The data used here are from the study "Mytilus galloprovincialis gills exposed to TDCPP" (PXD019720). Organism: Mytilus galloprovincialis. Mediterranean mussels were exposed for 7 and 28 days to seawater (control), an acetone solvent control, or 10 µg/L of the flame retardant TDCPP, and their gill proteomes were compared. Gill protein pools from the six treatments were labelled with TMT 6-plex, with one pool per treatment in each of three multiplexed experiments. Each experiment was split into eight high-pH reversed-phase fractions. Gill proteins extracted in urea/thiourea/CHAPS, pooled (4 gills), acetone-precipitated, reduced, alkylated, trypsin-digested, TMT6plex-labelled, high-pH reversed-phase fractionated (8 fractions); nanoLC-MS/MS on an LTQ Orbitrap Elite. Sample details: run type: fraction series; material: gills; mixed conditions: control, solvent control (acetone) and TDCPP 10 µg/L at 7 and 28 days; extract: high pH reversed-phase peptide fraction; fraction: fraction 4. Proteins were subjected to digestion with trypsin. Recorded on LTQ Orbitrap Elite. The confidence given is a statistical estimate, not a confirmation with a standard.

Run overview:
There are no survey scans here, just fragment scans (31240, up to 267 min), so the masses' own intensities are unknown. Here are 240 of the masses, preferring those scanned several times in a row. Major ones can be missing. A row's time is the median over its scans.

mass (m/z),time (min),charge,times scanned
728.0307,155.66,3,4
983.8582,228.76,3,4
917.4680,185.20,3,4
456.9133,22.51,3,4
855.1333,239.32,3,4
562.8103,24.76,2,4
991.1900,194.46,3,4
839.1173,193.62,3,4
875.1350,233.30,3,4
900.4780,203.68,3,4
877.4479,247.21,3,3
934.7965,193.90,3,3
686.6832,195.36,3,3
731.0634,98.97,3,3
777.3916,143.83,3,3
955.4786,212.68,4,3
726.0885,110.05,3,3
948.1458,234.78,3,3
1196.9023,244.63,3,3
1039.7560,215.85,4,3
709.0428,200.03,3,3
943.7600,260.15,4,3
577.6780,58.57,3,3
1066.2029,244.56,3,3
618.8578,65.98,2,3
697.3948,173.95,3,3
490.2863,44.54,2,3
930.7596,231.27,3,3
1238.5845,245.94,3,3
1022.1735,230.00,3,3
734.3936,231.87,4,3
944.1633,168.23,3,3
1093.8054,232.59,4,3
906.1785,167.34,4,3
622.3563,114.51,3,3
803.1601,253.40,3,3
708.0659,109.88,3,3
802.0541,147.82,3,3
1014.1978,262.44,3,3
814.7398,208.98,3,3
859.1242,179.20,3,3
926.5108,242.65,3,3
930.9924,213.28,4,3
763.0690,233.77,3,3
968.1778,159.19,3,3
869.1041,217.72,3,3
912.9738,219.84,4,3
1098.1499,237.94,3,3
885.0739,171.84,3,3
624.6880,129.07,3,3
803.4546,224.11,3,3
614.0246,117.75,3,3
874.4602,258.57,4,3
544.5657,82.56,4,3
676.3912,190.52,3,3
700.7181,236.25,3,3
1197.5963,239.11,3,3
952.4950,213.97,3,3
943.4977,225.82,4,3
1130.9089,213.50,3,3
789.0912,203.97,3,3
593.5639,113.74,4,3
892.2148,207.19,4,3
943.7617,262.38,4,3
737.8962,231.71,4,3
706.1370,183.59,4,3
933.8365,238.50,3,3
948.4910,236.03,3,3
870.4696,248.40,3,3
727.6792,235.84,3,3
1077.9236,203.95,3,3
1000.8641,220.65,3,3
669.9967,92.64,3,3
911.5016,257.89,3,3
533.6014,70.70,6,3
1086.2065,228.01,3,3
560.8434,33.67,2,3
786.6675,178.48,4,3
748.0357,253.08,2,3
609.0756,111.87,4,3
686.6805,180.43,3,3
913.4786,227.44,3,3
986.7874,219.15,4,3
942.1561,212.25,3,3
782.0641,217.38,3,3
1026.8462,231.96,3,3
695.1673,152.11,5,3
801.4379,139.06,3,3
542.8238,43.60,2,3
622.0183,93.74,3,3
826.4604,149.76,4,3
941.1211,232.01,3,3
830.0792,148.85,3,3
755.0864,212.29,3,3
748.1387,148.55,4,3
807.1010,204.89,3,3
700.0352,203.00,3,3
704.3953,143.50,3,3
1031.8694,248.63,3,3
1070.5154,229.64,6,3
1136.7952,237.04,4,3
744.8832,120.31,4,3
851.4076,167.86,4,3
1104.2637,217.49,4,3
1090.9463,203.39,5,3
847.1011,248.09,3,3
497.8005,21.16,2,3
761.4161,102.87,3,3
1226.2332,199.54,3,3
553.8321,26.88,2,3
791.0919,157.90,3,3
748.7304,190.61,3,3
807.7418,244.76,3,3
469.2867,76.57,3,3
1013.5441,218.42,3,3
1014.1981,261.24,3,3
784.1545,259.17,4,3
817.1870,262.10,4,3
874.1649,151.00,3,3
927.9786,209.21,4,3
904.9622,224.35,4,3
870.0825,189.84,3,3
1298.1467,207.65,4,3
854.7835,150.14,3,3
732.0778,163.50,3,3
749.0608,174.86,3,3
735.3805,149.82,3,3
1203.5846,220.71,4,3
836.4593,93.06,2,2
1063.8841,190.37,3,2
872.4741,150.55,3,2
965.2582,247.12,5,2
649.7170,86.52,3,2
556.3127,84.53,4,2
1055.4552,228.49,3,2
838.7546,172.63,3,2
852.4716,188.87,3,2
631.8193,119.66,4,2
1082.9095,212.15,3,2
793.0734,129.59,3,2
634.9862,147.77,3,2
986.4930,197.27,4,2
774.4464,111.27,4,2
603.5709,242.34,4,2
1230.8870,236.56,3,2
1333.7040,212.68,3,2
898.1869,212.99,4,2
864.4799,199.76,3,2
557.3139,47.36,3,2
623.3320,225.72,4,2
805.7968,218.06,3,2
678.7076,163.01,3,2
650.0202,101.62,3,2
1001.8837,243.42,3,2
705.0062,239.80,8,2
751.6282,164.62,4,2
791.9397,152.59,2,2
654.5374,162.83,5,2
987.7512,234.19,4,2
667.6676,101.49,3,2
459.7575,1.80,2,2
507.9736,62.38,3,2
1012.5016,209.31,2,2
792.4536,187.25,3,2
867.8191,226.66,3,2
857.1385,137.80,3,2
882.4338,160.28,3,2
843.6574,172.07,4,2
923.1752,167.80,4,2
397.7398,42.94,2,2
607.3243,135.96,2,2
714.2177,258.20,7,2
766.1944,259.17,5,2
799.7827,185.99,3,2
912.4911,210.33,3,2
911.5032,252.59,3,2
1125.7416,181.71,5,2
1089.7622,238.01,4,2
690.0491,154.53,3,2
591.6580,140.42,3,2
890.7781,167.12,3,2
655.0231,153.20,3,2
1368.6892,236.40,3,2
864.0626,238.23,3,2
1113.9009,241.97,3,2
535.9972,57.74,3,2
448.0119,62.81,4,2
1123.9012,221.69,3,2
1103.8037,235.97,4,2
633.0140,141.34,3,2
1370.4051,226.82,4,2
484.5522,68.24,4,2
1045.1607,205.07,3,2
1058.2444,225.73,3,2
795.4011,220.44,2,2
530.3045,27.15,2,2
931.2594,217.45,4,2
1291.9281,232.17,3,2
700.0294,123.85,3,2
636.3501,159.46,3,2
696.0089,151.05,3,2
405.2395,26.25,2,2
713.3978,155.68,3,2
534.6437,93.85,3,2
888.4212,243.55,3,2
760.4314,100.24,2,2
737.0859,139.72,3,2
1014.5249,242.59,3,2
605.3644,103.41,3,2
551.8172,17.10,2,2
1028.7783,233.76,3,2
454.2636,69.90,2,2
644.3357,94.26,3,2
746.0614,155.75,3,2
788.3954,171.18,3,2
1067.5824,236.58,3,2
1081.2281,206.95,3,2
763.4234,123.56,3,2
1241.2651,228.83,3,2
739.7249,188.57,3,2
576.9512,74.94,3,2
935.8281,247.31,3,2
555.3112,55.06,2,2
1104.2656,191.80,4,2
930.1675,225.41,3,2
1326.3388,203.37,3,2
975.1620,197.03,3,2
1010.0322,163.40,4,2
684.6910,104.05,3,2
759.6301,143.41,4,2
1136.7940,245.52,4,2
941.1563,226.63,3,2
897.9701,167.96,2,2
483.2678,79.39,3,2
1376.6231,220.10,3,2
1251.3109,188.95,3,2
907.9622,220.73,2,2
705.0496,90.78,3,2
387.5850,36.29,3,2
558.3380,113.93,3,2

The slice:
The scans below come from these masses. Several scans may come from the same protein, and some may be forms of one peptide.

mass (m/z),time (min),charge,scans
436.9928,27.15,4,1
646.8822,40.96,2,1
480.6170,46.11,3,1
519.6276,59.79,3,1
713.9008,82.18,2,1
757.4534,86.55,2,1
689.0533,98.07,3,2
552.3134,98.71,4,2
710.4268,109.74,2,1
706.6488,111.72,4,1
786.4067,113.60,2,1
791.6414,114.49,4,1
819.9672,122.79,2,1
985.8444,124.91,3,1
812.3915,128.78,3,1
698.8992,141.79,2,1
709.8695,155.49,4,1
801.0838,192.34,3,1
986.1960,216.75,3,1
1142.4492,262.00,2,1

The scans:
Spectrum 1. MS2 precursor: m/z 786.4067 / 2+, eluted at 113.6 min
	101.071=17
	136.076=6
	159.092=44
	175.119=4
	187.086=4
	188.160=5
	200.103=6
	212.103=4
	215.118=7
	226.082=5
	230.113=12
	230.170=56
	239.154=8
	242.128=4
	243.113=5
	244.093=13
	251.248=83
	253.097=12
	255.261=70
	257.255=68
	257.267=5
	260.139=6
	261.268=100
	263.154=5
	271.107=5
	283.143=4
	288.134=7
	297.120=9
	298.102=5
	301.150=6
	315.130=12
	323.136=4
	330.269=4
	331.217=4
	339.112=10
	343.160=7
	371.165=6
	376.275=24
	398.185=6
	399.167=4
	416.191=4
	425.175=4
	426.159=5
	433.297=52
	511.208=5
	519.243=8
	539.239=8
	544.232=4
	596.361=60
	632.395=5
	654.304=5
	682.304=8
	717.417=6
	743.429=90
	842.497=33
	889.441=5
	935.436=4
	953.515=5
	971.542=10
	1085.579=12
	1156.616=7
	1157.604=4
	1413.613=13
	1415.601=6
Call: WTQANEVFYGK(tmt) 0.99
What each peak is: 101.071: Imm-Q; 136.076: Imm-Y; 159.092: Imm-W; 230.170: tag ion; 260.139: a2; 288.134: b2; 297.120: ANE-H2O internal; 301.150: TQA internal; 315.130: ANE internal; 343.160: NEV internal; 376.275: y1; 398.185: b3-H2O; 399.167: b3-NH3; 416.191: b3; 433.297: y2; 596.361: y3; 743.429: y4; 842.497: y5; 971.542: y6; 1085.579: y7; 1156.616: y8

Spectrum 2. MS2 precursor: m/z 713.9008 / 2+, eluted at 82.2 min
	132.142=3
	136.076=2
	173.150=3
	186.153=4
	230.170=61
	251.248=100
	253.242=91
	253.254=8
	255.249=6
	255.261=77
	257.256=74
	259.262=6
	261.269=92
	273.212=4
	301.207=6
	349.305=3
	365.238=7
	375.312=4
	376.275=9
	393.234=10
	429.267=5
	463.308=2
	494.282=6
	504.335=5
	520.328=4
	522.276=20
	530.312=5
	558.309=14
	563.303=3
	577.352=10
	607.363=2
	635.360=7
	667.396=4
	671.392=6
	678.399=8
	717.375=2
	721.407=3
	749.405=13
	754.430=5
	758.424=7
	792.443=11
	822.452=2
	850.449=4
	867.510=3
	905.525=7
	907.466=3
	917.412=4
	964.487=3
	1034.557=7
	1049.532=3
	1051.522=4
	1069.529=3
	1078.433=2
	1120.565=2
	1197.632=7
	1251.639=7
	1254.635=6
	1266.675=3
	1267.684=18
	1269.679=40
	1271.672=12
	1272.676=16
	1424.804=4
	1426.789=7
Call: (tmt)-YELNTGGSK(tmt) 0.99
What each peak is: 136.076: Imm-Y; 230.170: tag ion; 365.238: a1; 376.275: y1; 393.234: b1; 463.308: y2; 494.282: a2; 520.328: y3; 522.276: b2; 577.352: y4; 607.363: a3; 635.360: b3; 678.399: y5; 721.407: a4; 749.405: b4; 792.443: y6; 822.452: a5; 850.449: b5; 905.525: y7; 907.466: b6; 964.487: b7; 1034.557: y8; 1051.522: b8; 1426.789: precursor
Likely co-fragmented peptide: (tmt)-AQELSYQK(tmt) (2+), giving 429.267: b2; 504.335: y2; 558.309: b3; 667.396: y3; 671.392: b4; 754.430: y4; 758.424: b5; 867.510: y5

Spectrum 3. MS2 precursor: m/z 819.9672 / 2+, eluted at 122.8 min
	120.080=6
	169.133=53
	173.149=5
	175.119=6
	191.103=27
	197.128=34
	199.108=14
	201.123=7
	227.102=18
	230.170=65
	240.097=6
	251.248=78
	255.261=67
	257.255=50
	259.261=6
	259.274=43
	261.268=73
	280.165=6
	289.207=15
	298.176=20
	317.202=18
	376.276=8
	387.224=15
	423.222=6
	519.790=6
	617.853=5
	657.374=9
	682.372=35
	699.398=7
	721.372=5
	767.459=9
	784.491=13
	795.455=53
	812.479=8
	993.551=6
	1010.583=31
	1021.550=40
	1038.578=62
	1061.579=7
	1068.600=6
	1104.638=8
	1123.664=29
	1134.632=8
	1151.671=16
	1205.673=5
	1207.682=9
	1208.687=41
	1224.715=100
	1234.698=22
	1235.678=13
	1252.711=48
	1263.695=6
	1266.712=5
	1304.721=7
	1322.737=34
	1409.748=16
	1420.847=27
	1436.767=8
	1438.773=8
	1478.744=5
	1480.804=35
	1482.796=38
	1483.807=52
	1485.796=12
Call: (tmt)-SPERLPEITPVTA 0.99
What each peak is: 191.103: y2; 230.170: tag ion; 280.165: TPV-H2O internal; 289.207: a1; 298.176: TPV internal; 317.202: b1; 387.224: y4; 519.790: b7^2; 617.853: b9-H2O^2; 682.372: b4-NH3; 699.398: b4; 784.491: a5; 795.455: b5-NH3; 812.479: b5; 1010.583: a7; 1021.550: b7-NH3; 1038.578: b7; 1123.664: a8; 1134.632: b8-NH3; 1151.671: b8; 1207.682: y11-H2O; 1224.715: a9; 1234.698: b9-H2O; 1235.678: b9-NH3; 1252.711: b9; 1304.721: y12-H2O; 1322.737: y12

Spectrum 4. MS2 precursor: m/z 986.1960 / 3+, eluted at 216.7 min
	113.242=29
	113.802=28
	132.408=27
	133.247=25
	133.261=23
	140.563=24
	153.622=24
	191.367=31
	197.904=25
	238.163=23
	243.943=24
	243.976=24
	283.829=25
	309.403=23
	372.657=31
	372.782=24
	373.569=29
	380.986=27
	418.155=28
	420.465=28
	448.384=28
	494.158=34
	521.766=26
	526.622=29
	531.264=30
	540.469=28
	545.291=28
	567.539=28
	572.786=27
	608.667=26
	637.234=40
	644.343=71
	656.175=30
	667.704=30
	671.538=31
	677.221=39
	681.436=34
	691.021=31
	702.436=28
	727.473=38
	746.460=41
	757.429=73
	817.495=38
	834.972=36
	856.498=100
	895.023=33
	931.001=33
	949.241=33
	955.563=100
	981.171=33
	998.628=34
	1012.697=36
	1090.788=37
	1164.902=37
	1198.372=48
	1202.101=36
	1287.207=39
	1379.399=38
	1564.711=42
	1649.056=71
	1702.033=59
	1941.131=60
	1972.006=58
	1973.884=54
Call: (tmt)-ADDILVVPLDMVEFDTHAAAVEK(tmt) 0.90
What each peak is: 531.264: b3; 644.343: b4; 746.460: y5; 757.429: b5; 817.495: y6; 856.498: b6; 955.563: b7

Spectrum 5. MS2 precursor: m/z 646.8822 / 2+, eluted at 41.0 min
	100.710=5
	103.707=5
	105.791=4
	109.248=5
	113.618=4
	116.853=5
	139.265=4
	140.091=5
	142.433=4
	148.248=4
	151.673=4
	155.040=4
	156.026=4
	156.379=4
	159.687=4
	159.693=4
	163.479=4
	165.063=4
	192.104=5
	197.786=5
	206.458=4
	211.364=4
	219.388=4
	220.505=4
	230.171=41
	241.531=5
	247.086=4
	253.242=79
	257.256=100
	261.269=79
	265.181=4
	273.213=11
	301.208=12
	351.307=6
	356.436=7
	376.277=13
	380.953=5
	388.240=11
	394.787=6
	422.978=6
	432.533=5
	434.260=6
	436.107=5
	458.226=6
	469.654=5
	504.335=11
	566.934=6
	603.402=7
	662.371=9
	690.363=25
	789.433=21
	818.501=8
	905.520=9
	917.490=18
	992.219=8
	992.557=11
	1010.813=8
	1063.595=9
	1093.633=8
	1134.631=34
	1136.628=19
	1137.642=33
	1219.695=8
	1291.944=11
Call: (tmt)-ASSSQVQK(tmt) 0.98
What each peak is: 230.171: tag ion; 273.213: a1; 301.208: b1; 376.277: y1; 388.240: b2; 504.335: y2; 603.402: y3; 662.371: a5; 690.363: b5; 789.433: b6; 818.501: y5; 905.520: y6; 917.490: b7; 992.557: y7

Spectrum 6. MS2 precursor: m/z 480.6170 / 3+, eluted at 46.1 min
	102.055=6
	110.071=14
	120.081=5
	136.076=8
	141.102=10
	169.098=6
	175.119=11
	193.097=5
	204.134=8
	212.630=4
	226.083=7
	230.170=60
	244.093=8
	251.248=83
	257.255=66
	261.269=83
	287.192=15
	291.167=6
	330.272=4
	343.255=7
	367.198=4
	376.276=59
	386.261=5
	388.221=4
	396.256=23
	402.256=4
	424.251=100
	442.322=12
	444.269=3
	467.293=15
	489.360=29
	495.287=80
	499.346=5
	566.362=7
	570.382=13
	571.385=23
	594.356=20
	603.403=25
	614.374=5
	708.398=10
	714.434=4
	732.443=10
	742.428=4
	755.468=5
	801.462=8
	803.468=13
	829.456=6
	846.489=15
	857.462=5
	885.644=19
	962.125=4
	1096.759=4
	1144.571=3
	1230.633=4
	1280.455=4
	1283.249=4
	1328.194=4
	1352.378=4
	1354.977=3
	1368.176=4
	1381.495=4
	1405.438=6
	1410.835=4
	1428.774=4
Call: (tmt)-GHAVNENLK(tmt) 0.99
What each peak is: 102.055: Imm-E; 110.071: Imm-H; 212.630: b2^2; 226.083: NE-H2O internal; 230.170: tag ion; 244.093: NE internal; 287.192: b1; 376.276: y1; 396.256: a2; 424.251: b2; 467.293: a3; 489.360: y2; 495.287: b3; 566.362: a4; 594.356: b4; 603.403: y3; 708.398: b5; 714.434: y4-H2O; 732.443: y4; 829.456: y5-NH3; 846.489: y5

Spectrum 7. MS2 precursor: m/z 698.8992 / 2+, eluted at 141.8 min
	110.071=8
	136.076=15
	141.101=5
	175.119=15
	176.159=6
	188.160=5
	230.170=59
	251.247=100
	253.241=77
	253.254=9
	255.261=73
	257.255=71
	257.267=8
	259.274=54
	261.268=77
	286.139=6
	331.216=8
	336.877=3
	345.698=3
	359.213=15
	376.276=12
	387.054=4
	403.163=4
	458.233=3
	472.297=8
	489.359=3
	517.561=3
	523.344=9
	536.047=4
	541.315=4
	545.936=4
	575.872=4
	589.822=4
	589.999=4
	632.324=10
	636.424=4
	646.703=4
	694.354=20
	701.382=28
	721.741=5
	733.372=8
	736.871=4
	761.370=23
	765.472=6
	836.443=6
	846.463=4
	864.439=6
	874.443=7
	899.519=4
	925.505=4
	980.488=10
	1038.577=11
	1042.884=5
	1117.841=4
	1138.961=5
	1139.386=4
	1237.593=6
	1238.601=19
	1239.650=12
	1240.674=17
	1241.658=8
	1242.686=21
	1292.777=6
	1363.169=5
Call: (tmt)-ELC(cam)EIFK(tmt) 0.85; alternatively something else 0.15
What each peak is: 230.170: tag ion; 331.216: a1; 359.213: b1; 376.276: y1; 472.297: b2; 523.344: y2; 632.324: b3; 636.424: y3; 733.372: a4; 761.370: b4; 765.472: y4; 846.463: a5; 874.443: b5; 925.505: y5; 1038.577: y6

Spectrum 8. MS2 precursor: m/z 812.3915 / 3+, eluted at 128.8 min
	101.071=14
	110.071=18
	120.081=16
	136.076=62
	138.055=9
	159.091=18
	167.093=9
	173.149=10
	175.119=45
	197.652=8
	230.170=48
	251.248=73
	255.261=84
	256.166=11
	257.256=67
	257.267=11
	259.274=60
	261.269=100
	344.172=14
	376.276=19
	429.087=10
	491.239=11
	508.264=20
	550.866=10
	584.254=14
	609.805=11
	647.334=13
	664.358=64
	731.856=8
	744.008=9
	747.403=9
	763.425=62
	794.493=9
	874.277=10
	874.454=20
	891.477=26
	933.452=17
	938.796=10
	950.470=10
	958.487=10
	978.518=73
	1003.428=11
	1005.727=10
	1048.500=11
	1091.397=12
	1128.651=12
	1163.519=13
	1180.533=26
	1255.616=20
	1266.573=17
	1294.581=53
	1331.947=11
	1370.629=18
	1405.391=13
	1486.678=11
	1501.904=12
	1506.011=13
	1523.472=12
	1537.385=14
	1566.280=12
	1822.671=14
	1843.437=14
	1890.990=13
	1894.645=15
Call: (tmt)-RYNTADDDNYSQVGVFWR 0.99
What each peak is: 101.071: Imm-Q; 120.081: Imm-F; 136.076: Imm-Y; 159.091: Imm-W; 175.119: y1; 230.170: tag ion; 256.166: VGV internal; 344.172: y2-NH3; 491.239: y3-NH3; 508.264: y3; 647.334: y5-NH3; 664.358: y5; 747.403: b4-NH3; 763.425: y6; 874.454: y7-NH3; 891.477: y7; 933.452: b6-NH3; 978.518: y8; 1048.500: b7-NH3; 1163.519: b8-NH3; 1180.533: b8; 1255.616: y10; 1294.581: b9; 1370.629: y11

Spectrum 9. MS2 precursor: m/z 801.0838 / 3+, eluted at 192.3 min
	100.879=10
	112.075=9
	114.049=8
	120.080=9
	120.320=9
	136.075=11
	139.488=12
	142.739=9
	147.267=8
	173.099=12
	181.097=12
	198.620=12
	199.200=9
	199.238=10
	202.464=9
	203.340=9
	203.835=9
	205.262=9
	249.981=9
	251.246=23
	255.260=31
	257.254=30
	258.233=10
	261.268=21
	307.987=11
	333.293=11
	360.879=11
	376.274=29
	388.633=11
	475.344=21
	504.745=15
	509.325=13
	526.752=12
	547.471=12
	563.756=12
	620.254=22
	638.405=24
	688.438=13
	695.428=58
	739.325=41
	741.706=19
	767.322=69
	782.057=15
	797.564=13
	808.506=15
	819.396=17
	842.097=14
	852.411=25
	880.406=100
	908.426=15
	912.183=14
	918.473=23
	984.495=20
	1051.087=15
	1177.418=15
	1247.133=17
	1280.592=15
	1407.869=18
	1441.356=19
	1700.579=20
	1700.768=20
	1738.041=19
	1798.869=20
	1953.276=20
Call: (tmt)-DDC(cam)FIPTIDASELGYVK(tmt) 0.99
What each peak is: 120.080: Imm-F; 136.075: Imm-Y; 376.274: y1; 475.344: y2; 620.254: b3; 638.405: y3; 695.428: y4; 739.325: a4; 767.322: b4; 808.506: y5; 852.411: a5; 880.406: b5

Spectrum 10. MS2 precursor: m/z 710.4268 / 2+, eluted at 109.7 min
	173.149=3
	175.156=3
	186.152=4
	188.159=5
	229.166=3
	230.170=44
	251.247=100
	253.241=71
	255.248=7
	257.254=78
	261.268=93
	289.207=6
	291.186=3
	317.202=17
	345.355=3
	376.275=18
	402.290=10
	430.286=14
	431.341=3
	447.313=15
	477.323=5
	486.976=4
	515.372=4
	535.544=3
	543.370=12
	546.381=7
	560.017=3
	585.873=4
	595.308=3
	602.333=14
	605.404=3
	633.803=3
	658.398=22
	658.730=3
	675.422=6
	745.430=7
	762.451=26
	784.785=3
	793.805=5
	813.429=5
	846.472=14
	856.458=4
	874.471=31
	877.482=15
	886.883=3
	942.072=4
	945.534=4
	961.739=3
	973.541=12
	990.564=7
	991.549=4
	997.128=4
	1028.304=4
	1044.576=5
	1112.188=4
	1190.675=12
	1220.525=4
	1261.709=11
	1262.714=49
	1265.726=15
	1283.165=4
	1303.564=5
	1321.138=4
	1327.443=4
Call: (tmt)-SLIDSEVAK(tmt) 0.99
What each peak is: 230.170: tag ion; 289.207: a1; 317.202: b1; 376.275: y1; 402.290: a2; 430.286: b2; 447.313: y2; 515.372: a3; 543.370: b3; 546.381: y3; 658.398: b4; 675.422: y4; 745.430: b5; 762.451: y5; 846.472: a6; 856.458: b6-H2O; 874.471: b6; 877.482: y6; 973.541: b7; 990.564: y7; 1044.576: b8

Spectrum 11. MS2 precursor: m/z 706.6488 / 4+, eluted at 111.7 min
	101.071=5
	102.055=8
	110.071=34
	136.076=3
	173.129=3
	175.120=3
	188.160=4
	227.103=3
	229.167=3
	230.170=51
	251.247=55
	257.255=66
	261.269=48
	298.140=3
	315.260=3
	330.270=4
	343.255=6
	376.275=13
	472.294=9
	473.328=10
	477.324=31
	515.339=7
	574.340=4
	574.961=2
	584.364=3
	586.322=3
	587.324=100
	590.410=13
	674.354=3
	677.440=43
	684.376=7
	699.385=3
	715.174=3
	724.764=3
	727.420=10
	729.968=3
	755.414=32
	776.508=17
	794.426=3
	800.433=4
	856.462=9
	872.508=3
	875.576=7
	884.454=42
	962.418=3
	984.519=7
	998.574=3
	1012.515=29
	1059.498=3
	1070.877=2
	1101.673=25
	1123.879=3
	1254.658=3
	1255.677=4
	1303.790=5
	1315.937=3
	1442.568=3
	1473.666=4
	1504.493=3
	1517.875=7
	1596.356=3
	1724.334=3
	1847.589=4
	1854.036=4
Call: (tmt)-LEDPAEQHTDK(tmt)PEVVSITK(tmt) 0.99
What each peak is: 101.071: Imm-Q; 102.055: Imm-E; 110.071: Imm-H; 227.103: PE internal; 230.170: tag ion; 298.140: PAE internal; 315.260: a1; 343.255: b1; 376.275: y1; 472.294: b2; 477.324: y2; 574.340: TDK(tmt) internal; 584.364: K(tmt)PE internal; 587.324: b3; 590.410: y3; 677.440: y4; 684.376: b4; 699.385: DK(tmt)PE internal; 727.420: a5; 729.968: y9^2; 755.414: b5; 776.508: y5; 856.462: a6; 875.576: y6; 884.454: b6; 984.519: a7; 1012.515: b7; 1101.673: y8

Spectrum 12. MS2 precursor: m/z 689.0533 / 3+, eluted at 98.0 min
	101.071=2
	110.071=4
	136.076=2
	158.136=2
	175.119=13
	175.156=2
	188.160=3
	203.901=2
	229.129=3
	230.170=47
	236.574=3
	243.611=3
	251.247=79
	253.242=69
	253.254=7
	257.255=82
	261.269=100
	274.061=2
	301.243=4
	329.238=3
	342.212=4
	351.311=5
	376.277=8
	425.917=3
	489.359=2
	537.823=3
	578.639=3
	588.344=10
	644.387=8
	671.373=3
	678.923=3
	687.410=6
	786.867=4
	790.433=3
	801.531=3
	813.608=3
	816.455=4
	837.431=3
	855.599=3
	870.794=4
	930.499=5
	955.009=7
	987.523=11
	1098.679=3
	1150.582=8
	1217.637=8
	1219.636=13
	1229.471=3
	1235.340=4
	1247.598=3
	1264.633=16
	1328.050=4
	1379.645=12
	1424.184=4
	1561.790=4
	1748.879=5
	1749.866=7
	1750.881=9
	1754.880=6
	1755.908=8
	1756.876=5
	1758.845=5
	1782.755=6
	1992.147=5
Call: (tmt)-VK(tmt)DNYGNEVTQLAR 0.99
What each peak is: 101.071: Imm-Q; 136.076: Imm-Y; 175.119: y1; 229.129: y2-NH3; 230.170: tag ion; 301.243: a1; 329.238: b1; 342.212: y3-NH3; 588.344: y5; 687.410: y6; 801.531: b3; 816.455: y7; 930.499: y8; 987.523: y9; 1150.582: y10; 1247.598: y11-NH3; 1264.633: y11; 1379.645: y12

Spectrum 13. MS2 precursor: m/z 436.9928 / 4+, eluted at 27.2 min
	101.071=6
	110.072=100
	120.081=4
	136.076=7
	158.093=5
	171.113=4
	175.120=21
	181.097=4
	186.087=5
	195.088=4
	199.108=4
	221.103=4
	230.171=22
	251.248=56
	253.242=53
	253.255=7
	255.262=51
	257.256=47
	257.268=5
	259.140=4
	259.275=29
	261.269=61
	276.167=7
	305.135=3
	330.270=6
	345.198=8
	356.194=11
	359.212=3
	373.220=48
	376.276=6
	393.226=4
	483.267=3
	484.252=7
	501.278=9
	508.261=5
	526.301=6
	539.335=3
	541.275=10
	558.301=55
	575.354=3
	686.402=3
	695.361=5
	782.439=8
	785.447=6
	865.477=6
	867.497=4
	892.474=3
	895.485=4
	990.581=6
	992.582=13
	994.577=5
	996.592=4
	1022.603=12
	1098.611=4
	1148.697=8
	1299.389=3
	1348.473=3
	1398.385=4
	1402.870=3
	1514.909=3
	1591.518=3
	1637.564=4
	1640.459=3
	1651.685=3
Call: (tmt)-DYK(tmt)GQHGQPTR 0.99
What each peak is: 101.071: Imm-Q; 110.072: Imm-H; 136.076: Imm-Y; 158.093: y1-NH3; 175.120: y1; 230.171: tag ion; 259.140: y2-NH3; 276.167: y2; 345.198: b1; 356.194: y3-NH3; 373.220: y3; 483.267: y4-H2O; 484.252: y4-NH3; 501.278: y4; 508.261: b2; 541.275: y5-NH3; 558.301: y5; 695.361: y6

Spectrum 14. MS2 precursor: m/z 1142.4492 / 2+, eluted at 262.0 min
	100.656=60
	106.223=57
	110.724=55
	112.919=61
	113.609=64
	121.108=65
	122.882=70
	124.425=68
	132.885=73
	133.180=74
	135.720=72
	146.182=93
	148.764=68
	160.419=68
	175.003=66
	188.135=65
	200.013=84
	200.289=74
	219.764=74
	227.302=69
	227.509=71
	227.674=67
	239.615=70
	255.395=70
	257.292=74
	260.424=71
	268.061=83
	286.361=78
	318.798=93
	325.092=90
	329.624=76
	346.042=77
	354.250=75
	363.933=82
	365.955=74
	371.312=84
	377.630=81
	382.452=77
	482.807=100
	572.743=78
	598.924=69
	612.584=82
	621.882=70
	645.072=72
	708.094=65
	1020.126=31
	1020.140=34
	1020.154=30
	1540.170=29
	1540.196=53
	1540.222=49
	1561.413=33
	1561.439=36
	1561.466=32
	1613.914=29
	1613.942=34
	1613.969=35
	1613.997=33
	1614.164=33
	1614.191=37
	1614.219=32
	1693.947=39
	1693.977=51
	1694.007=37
Call: no confident match

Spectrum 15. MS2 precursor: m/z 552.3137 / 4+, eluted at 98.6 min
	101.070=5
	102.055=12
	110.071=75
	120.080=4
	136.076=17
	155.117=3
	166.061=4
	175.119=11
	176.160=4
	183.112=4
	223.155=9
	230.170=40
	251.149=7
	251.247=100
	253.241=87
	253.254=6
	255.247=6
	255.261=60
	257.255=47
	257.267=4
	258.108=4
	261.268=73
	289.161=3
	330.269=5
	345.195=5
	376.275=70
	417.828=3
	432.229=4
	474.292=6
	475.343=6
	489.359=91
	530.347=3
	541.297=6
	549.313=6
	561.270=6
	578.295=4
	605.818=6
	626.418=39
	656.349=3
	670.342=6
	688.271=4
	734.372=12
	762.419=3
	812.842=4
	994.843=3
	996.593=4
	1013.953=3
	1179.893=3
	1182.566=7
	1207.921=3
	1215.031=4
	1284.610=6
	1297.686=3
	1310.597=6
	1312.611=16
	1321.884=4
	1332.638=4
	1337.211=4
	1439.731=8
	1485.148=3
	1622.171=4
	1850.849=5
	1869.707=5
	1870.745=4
Call: (tmt)-DSEK(tmt)YEQELHLK(tmt) 0.99
What each peak is: 101.070: Imm-Q; 102.055: Imm-E; 110.071: Imm-H; 136.076: Imm-Y; 230.170: tag ion; 345.195: b1; 376.275: y1; 432.229: b2; 489.359: y2; 541.297: b5^2; 561.270: b3; 605.818: b6^2; 626.418: y3; 734.372: b8^2; 996.593: y6

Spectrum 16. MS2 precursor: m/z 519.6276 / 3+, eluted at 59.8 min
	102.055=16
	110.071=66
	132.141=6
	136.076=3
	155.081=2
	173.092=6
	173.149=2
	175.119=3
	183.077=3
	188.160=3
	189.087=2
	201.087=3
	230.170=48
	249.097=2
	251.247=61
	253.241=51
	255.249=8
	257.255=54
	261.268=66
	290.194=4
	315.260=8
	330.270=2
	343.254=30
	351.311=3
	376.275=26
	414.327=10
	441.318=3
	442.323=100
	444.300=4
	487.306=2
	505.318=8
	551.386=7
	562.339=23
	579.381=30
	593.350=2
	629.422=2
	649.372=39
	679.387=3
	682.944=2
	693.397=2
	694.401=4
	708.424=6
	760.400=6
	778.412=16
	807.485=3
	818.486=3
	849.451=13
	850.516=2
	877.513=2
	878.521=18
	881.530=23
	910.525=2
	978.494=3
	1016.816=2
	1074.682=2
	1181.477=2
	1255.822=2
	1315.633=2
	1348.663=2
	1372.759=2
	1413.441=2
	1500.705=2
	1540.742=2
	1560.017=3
Call: (tmt)-LVHEAESGEK(tmt) 0.99
What each peak is: 102.055: Imm-E; 110.071: Imm-H; 173.092: EA-CO internal; 183.077: EA-H2O internal; 201.087: EA internal; 230.170: tag ion; 290.194: b3^2; 315.260: a1; 343.254: b1; 376.275: y1; 414.327: a2; 442.323: b2; 487.306: y2-H2O; 505.318: y2; 551.386: a3; 562.339: y3; 579.381: b3; 649.372: y4; 708.424: b4; 760.400: y5-H2O; 778.412: y5; 849.451: y6; 978.494: y7

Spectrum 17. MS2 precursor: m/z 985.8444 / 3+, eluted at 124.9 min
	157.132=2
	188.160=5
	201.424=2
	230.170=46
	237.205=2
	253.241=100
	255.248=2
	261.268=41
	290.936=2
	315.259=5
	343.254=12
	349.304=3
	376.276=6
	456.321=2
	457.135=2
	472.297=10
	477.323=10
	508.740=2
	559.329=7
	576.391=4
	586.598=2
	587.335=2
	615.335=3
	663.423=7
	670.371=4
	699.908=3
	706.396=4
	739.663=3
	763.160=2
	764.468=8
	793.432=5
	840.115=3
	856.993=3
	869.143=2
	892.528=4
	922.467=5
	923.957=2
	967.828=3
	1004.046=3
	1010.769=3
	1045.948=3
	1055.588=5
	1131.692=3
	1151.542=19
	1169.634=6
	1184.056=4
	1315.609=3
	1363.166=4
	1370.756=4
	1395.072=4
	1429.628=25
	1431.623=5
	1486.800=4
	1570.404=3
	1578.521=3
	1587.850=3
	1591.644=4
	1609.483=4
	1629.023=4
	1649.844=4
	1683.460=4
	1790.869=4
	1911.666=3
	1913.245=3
Call: (tmt)-IESFSENDYDK(tmt)NYQTSVTK(tmt) 0.75; alternatively something else 0.25
What each peak is: 230.170: tag ion; 315.259: a1; 343.254: b1; 376.276: y1; 472.297: b2; 477.323: y2; 559.329: b3; 576.391: y3; 587.335: DK(tmt)N internal; 663.423: y4; 706.396: b4; 764.468: y5; 793.432: b5; 892.528: y6; 922.467: b6; 1055.588: y7; 1151.542: b8; 1169.634: y8; 1429.628: b10

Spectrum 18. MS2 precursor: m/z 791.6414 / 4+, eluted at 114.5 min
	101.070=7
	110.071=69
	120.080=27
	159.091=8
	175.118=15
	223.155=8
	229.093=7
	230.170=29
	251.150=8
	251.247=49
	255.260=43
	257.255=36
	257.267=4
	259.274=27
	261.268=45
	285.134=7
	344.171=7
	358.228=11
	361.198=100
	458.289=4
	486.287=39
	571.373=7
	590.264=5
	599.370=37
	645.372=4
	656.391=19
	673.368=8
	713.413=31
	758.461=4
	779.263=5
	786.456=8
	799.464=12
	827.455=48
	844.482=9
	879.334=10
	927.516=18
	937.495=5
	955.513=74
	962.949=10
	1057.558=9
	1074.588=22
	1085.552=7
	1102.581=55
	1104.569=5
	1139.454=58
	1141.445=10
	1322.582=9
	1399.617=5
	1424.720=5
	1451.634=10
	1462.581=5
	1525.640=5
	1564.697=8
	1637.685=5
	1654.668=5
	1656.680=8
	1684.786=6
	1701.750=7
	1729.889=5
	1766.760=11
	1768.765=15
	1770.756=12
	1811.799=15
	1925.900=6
Call: (tmt)-QQIGGNQFHLEEGK(tmt)PYC(cam)ENDWR 0.99
What each peak is: 101.070: Imm-Q; 110.071: Imm-H; 120.080: Imm-F; 159.091: Imm-W; 175.118: y1; 223.155: HL-CO internal; 229.093: GGN internal; 230.170: tag ion; 251.150: HL internal; 285.134: FH internal; 344.171: y2-NH3; 358.228: b1; 361.198: y2; 458.289: a2; 486.287: b2; 571.373: a3; 590.264: y4; 599.370: b3; 656.391: b4; 673.368: EEGK(tmt) internal; 713.413: b5; 779.263: PYC(cam)END internal; 799.464: a6; 827.455: b6; 879.334: y6; 927.516: a7; 937.495: b7-H2O; 955.513: b7; 962.949: y13^2; 1074.588: a8; 1085.552: b8-NH3; 1102.581: b8; 1139.454: y8

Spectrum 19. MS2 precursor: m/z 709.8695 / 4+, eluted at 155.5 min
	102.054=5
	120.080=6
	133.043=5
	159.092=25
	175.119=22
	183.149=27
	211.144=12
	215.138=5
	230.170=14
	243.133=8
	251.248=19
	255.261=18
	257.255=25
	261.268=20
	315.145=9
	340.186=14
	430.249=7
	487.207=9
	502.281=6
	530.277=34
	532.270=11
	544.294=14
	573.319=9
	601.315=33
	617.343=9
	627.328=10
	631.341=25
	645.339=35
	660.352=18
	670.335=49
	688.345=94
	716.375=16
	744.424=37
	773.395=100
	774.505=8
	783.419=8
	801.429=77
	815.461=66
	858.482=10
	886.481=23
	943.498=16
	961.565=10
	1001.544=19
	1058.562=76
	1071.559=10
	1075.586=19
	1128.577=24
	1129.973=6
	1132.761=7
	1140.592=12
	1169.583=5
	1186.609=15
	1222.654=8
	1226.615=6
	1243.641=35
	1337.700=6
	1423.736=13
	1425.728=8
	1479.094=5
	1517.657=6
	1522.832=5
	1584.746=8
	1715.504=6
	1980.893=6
Call: (tmt)-GNEASLPLELC(cam)SNFDADEIK(tmt)R 0.99
What each peak is: 102.054: Imm-E; 120.080: Imm-F; 133.043: Imm-C(cam); 175.119: y1; 230.170: tag ion; 340.186: PLE internal; 502.281: a3; 530.277: b3; 573.319: a4; 601.315: b4; 660.352: y9-NH3^2; 670.335: b5-H2O; 688.345: b5; 774.505: y4; 783.419: b6-H2O; 801.429: b6; 1058.562: y7-NH3; 1075.586: y7; 1140.592: b9; 1222.654: y8; 1423.736: y10
Likely co-fragmented peptide: (tmt)-AENTAGLGQGWAIVEVER (3+), giving 430.249: b2; 532.270: y4; 544.294: b3; 631.341: y5; 645.339: b4; 716.375: b5; 744.424: y6; 773.395: b6; 815.461: y7; 886.481: b7; 943.498: b8; 1001.544: y8; 1071.559: b9; 1128.577: b10; 1243.641: y11

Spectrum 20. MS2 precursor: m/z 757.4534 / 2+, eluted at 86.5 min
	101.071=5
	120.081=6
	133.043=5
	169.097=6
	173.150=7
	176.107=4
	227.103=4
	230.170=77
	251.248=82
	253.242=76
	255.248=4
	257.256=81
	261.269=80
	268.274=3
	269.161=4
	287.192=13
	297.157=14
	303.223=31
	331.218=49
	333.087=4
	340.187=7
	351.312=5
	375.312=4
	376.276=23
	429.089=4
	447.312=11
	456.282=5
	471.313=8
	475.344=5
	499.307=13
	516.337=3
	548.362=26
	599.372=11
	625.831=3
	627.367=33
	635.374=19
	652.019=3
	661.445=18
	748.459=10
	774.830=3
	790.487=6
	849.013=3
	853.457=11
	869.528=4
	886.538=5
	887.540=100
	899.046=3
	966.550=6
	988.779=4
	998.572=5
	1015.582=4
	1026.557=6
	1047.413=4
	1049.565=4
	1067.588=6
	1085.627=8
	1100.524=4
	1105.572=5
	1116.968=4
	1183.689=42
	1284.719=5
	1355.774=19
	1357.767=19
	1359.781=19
Call: (tmt)-TPAQPELTAK(tmt) 0.99
What each peak is: 101.071: Imm-Q; 230.170: tag ion; 297.157: PAQ internal; 303.223: a1; 331.218: b1; 340.187: PEL internal; 376.276: y1; 447.312: y2; 471.313: a3; 499.307: b3; 548.362: y3; 599.372: a4; 627.367: b4; 661.445: y4; 790.487: y5; 853.457: b6; 869.528: y6-H2O; 887.540: y6; 966.550: b7; 998.572: y7-NH3; 1067.588: b8; 1183.689: y9

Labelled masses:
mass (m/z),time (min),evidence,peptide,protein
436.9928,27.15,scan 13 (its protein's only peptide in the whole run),(tmt)-DYK(tmt)GQHGQPTR,Uncharacterized protein (A0A8B6H2V7) (rests on one peptide)
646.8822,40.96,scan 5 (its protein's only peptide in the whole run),(tmt)-ASSSQVQK(tmt),2-hydroxyacyl-CoA lyase 2 (A0A8B6GU83) (rests on one peptide)
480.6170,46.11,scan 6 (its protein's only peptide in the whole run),(tmt)-GHAVNENLK(tmt),ADP-ribosylhydrolase ARH1 (A0A8B6D5M1) (rests on one peptide)
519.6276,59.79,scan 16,(tmt)-LVHEAESGEK(tmt),LIM domain-binding protein 3 (A0A8B6DNG4)
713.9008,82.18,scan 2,(tmt)-YELNTGGSK(tmt),Uncharacterized protein (A0A8B6FDW1)
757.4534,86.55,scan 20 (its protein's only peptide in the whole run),(tmt)-TPAQPELTAK(tmt),Alkylglycerone-phosphate synthase (A0A8B6D7H3) (rests on one peptide)
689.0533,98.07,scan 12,(tmt)-VK(tmt)DNYGNEVTQLAR,Nuclear protein localization protein 4 homolog (A0A8B6H989)
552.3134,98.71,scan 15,(tmt)-DSEK(tmt)YEQELHLK(tmt),Uncharacterized protein (A0A8B6FDW1)
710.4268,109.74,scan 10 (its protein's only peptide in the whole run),(tmt)-SLIDSEVAK(tmt),WHEP-TRS domain-containing protein (A0A8B6CYZ8) (rests on one peptide)
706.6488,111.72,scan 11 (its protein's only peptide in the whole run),(tmt)-LEDPAEQHTDK(tmt)PEVVSITK(tmt),Saccharopine dehydrogenase-like C-terminal domain-containing protein (A0A8B6G851) (rests on one peptide)
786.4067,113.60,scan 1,WTQANEVFYGK(tmt),ATP synthase subunit b (A0A8B6F178)
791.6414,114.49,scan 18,(tmt)-QQIGGNQFHLEEGK(tmt)PYC(cam)ENDWR,LIM domain-binding protein 3 (A0A8B6DNG4)
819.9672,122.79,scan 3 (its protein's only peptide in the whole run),(tmt)-SPERLPEITPVTA,Uncharacterized protein (A0A8B6DQ74) (rests on one peptide)
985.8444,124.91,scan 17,(tmt)-IESFSENDYDK(tmt)NYQTSVTK(tmt) (uncertain),-
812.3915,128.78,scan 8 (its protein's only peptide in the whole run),(tmt)-RYNTADDDNYSQVGVFWR,Catalase (A0A8B6BJ32) (rests on one peptide)
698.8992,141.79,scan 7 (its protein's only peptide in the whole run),(tmt)-ELC(cam)EIFK(tmt),Ciliary-associated calcium-binding coiled-coil protein 1 (A0A8B6GRP7) (rests on one peptide)
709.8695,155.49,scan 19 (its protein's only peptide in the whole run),(tmt)-GNEASLPLELC(cam)SNFDADEIK(tmt)R,Serine/threonine-protein phosphatase 2B regulatory subunit (A0A8B6FG56) (rests on one peptide)
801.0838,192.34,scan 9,(tmt)-DDC(cam)FIPTIDASELGYVK(tmt),Nuclear protein localization protein 4 homolog (A0A8B6H989)
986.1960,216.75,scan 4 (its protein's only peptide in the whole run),(tmt)-ADDILVVPLDMVEFDTHAAAVEK(tmt),Dehydrogenase/reductase SDR family member 7 (A0A8B6GR12) (rests on one peptide)
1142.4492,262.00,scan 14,no label,-

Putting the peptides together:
- Scans 2 and 15: 2 peptides of Uncharacterized protein (MGAL_10B040692, A0A8B6FDW1). These scans cover residues 9-17 and 101-112 of its 121 residues.
- Scans 9 and 12: 2 peptides of Nuclear protein localization protein 4 homolog (MGAL_10B001544, A0A8B6H989). These scans cover residues 404-420 and 435-448 of its 622 residues.
- Scans 16 and 18: 2 peptides of LIM domain-binding protein 3 (MGAL_10B062920, A0A8B6DNG4). These scans cover residues 174-183 and 401-422 of its 483 residues.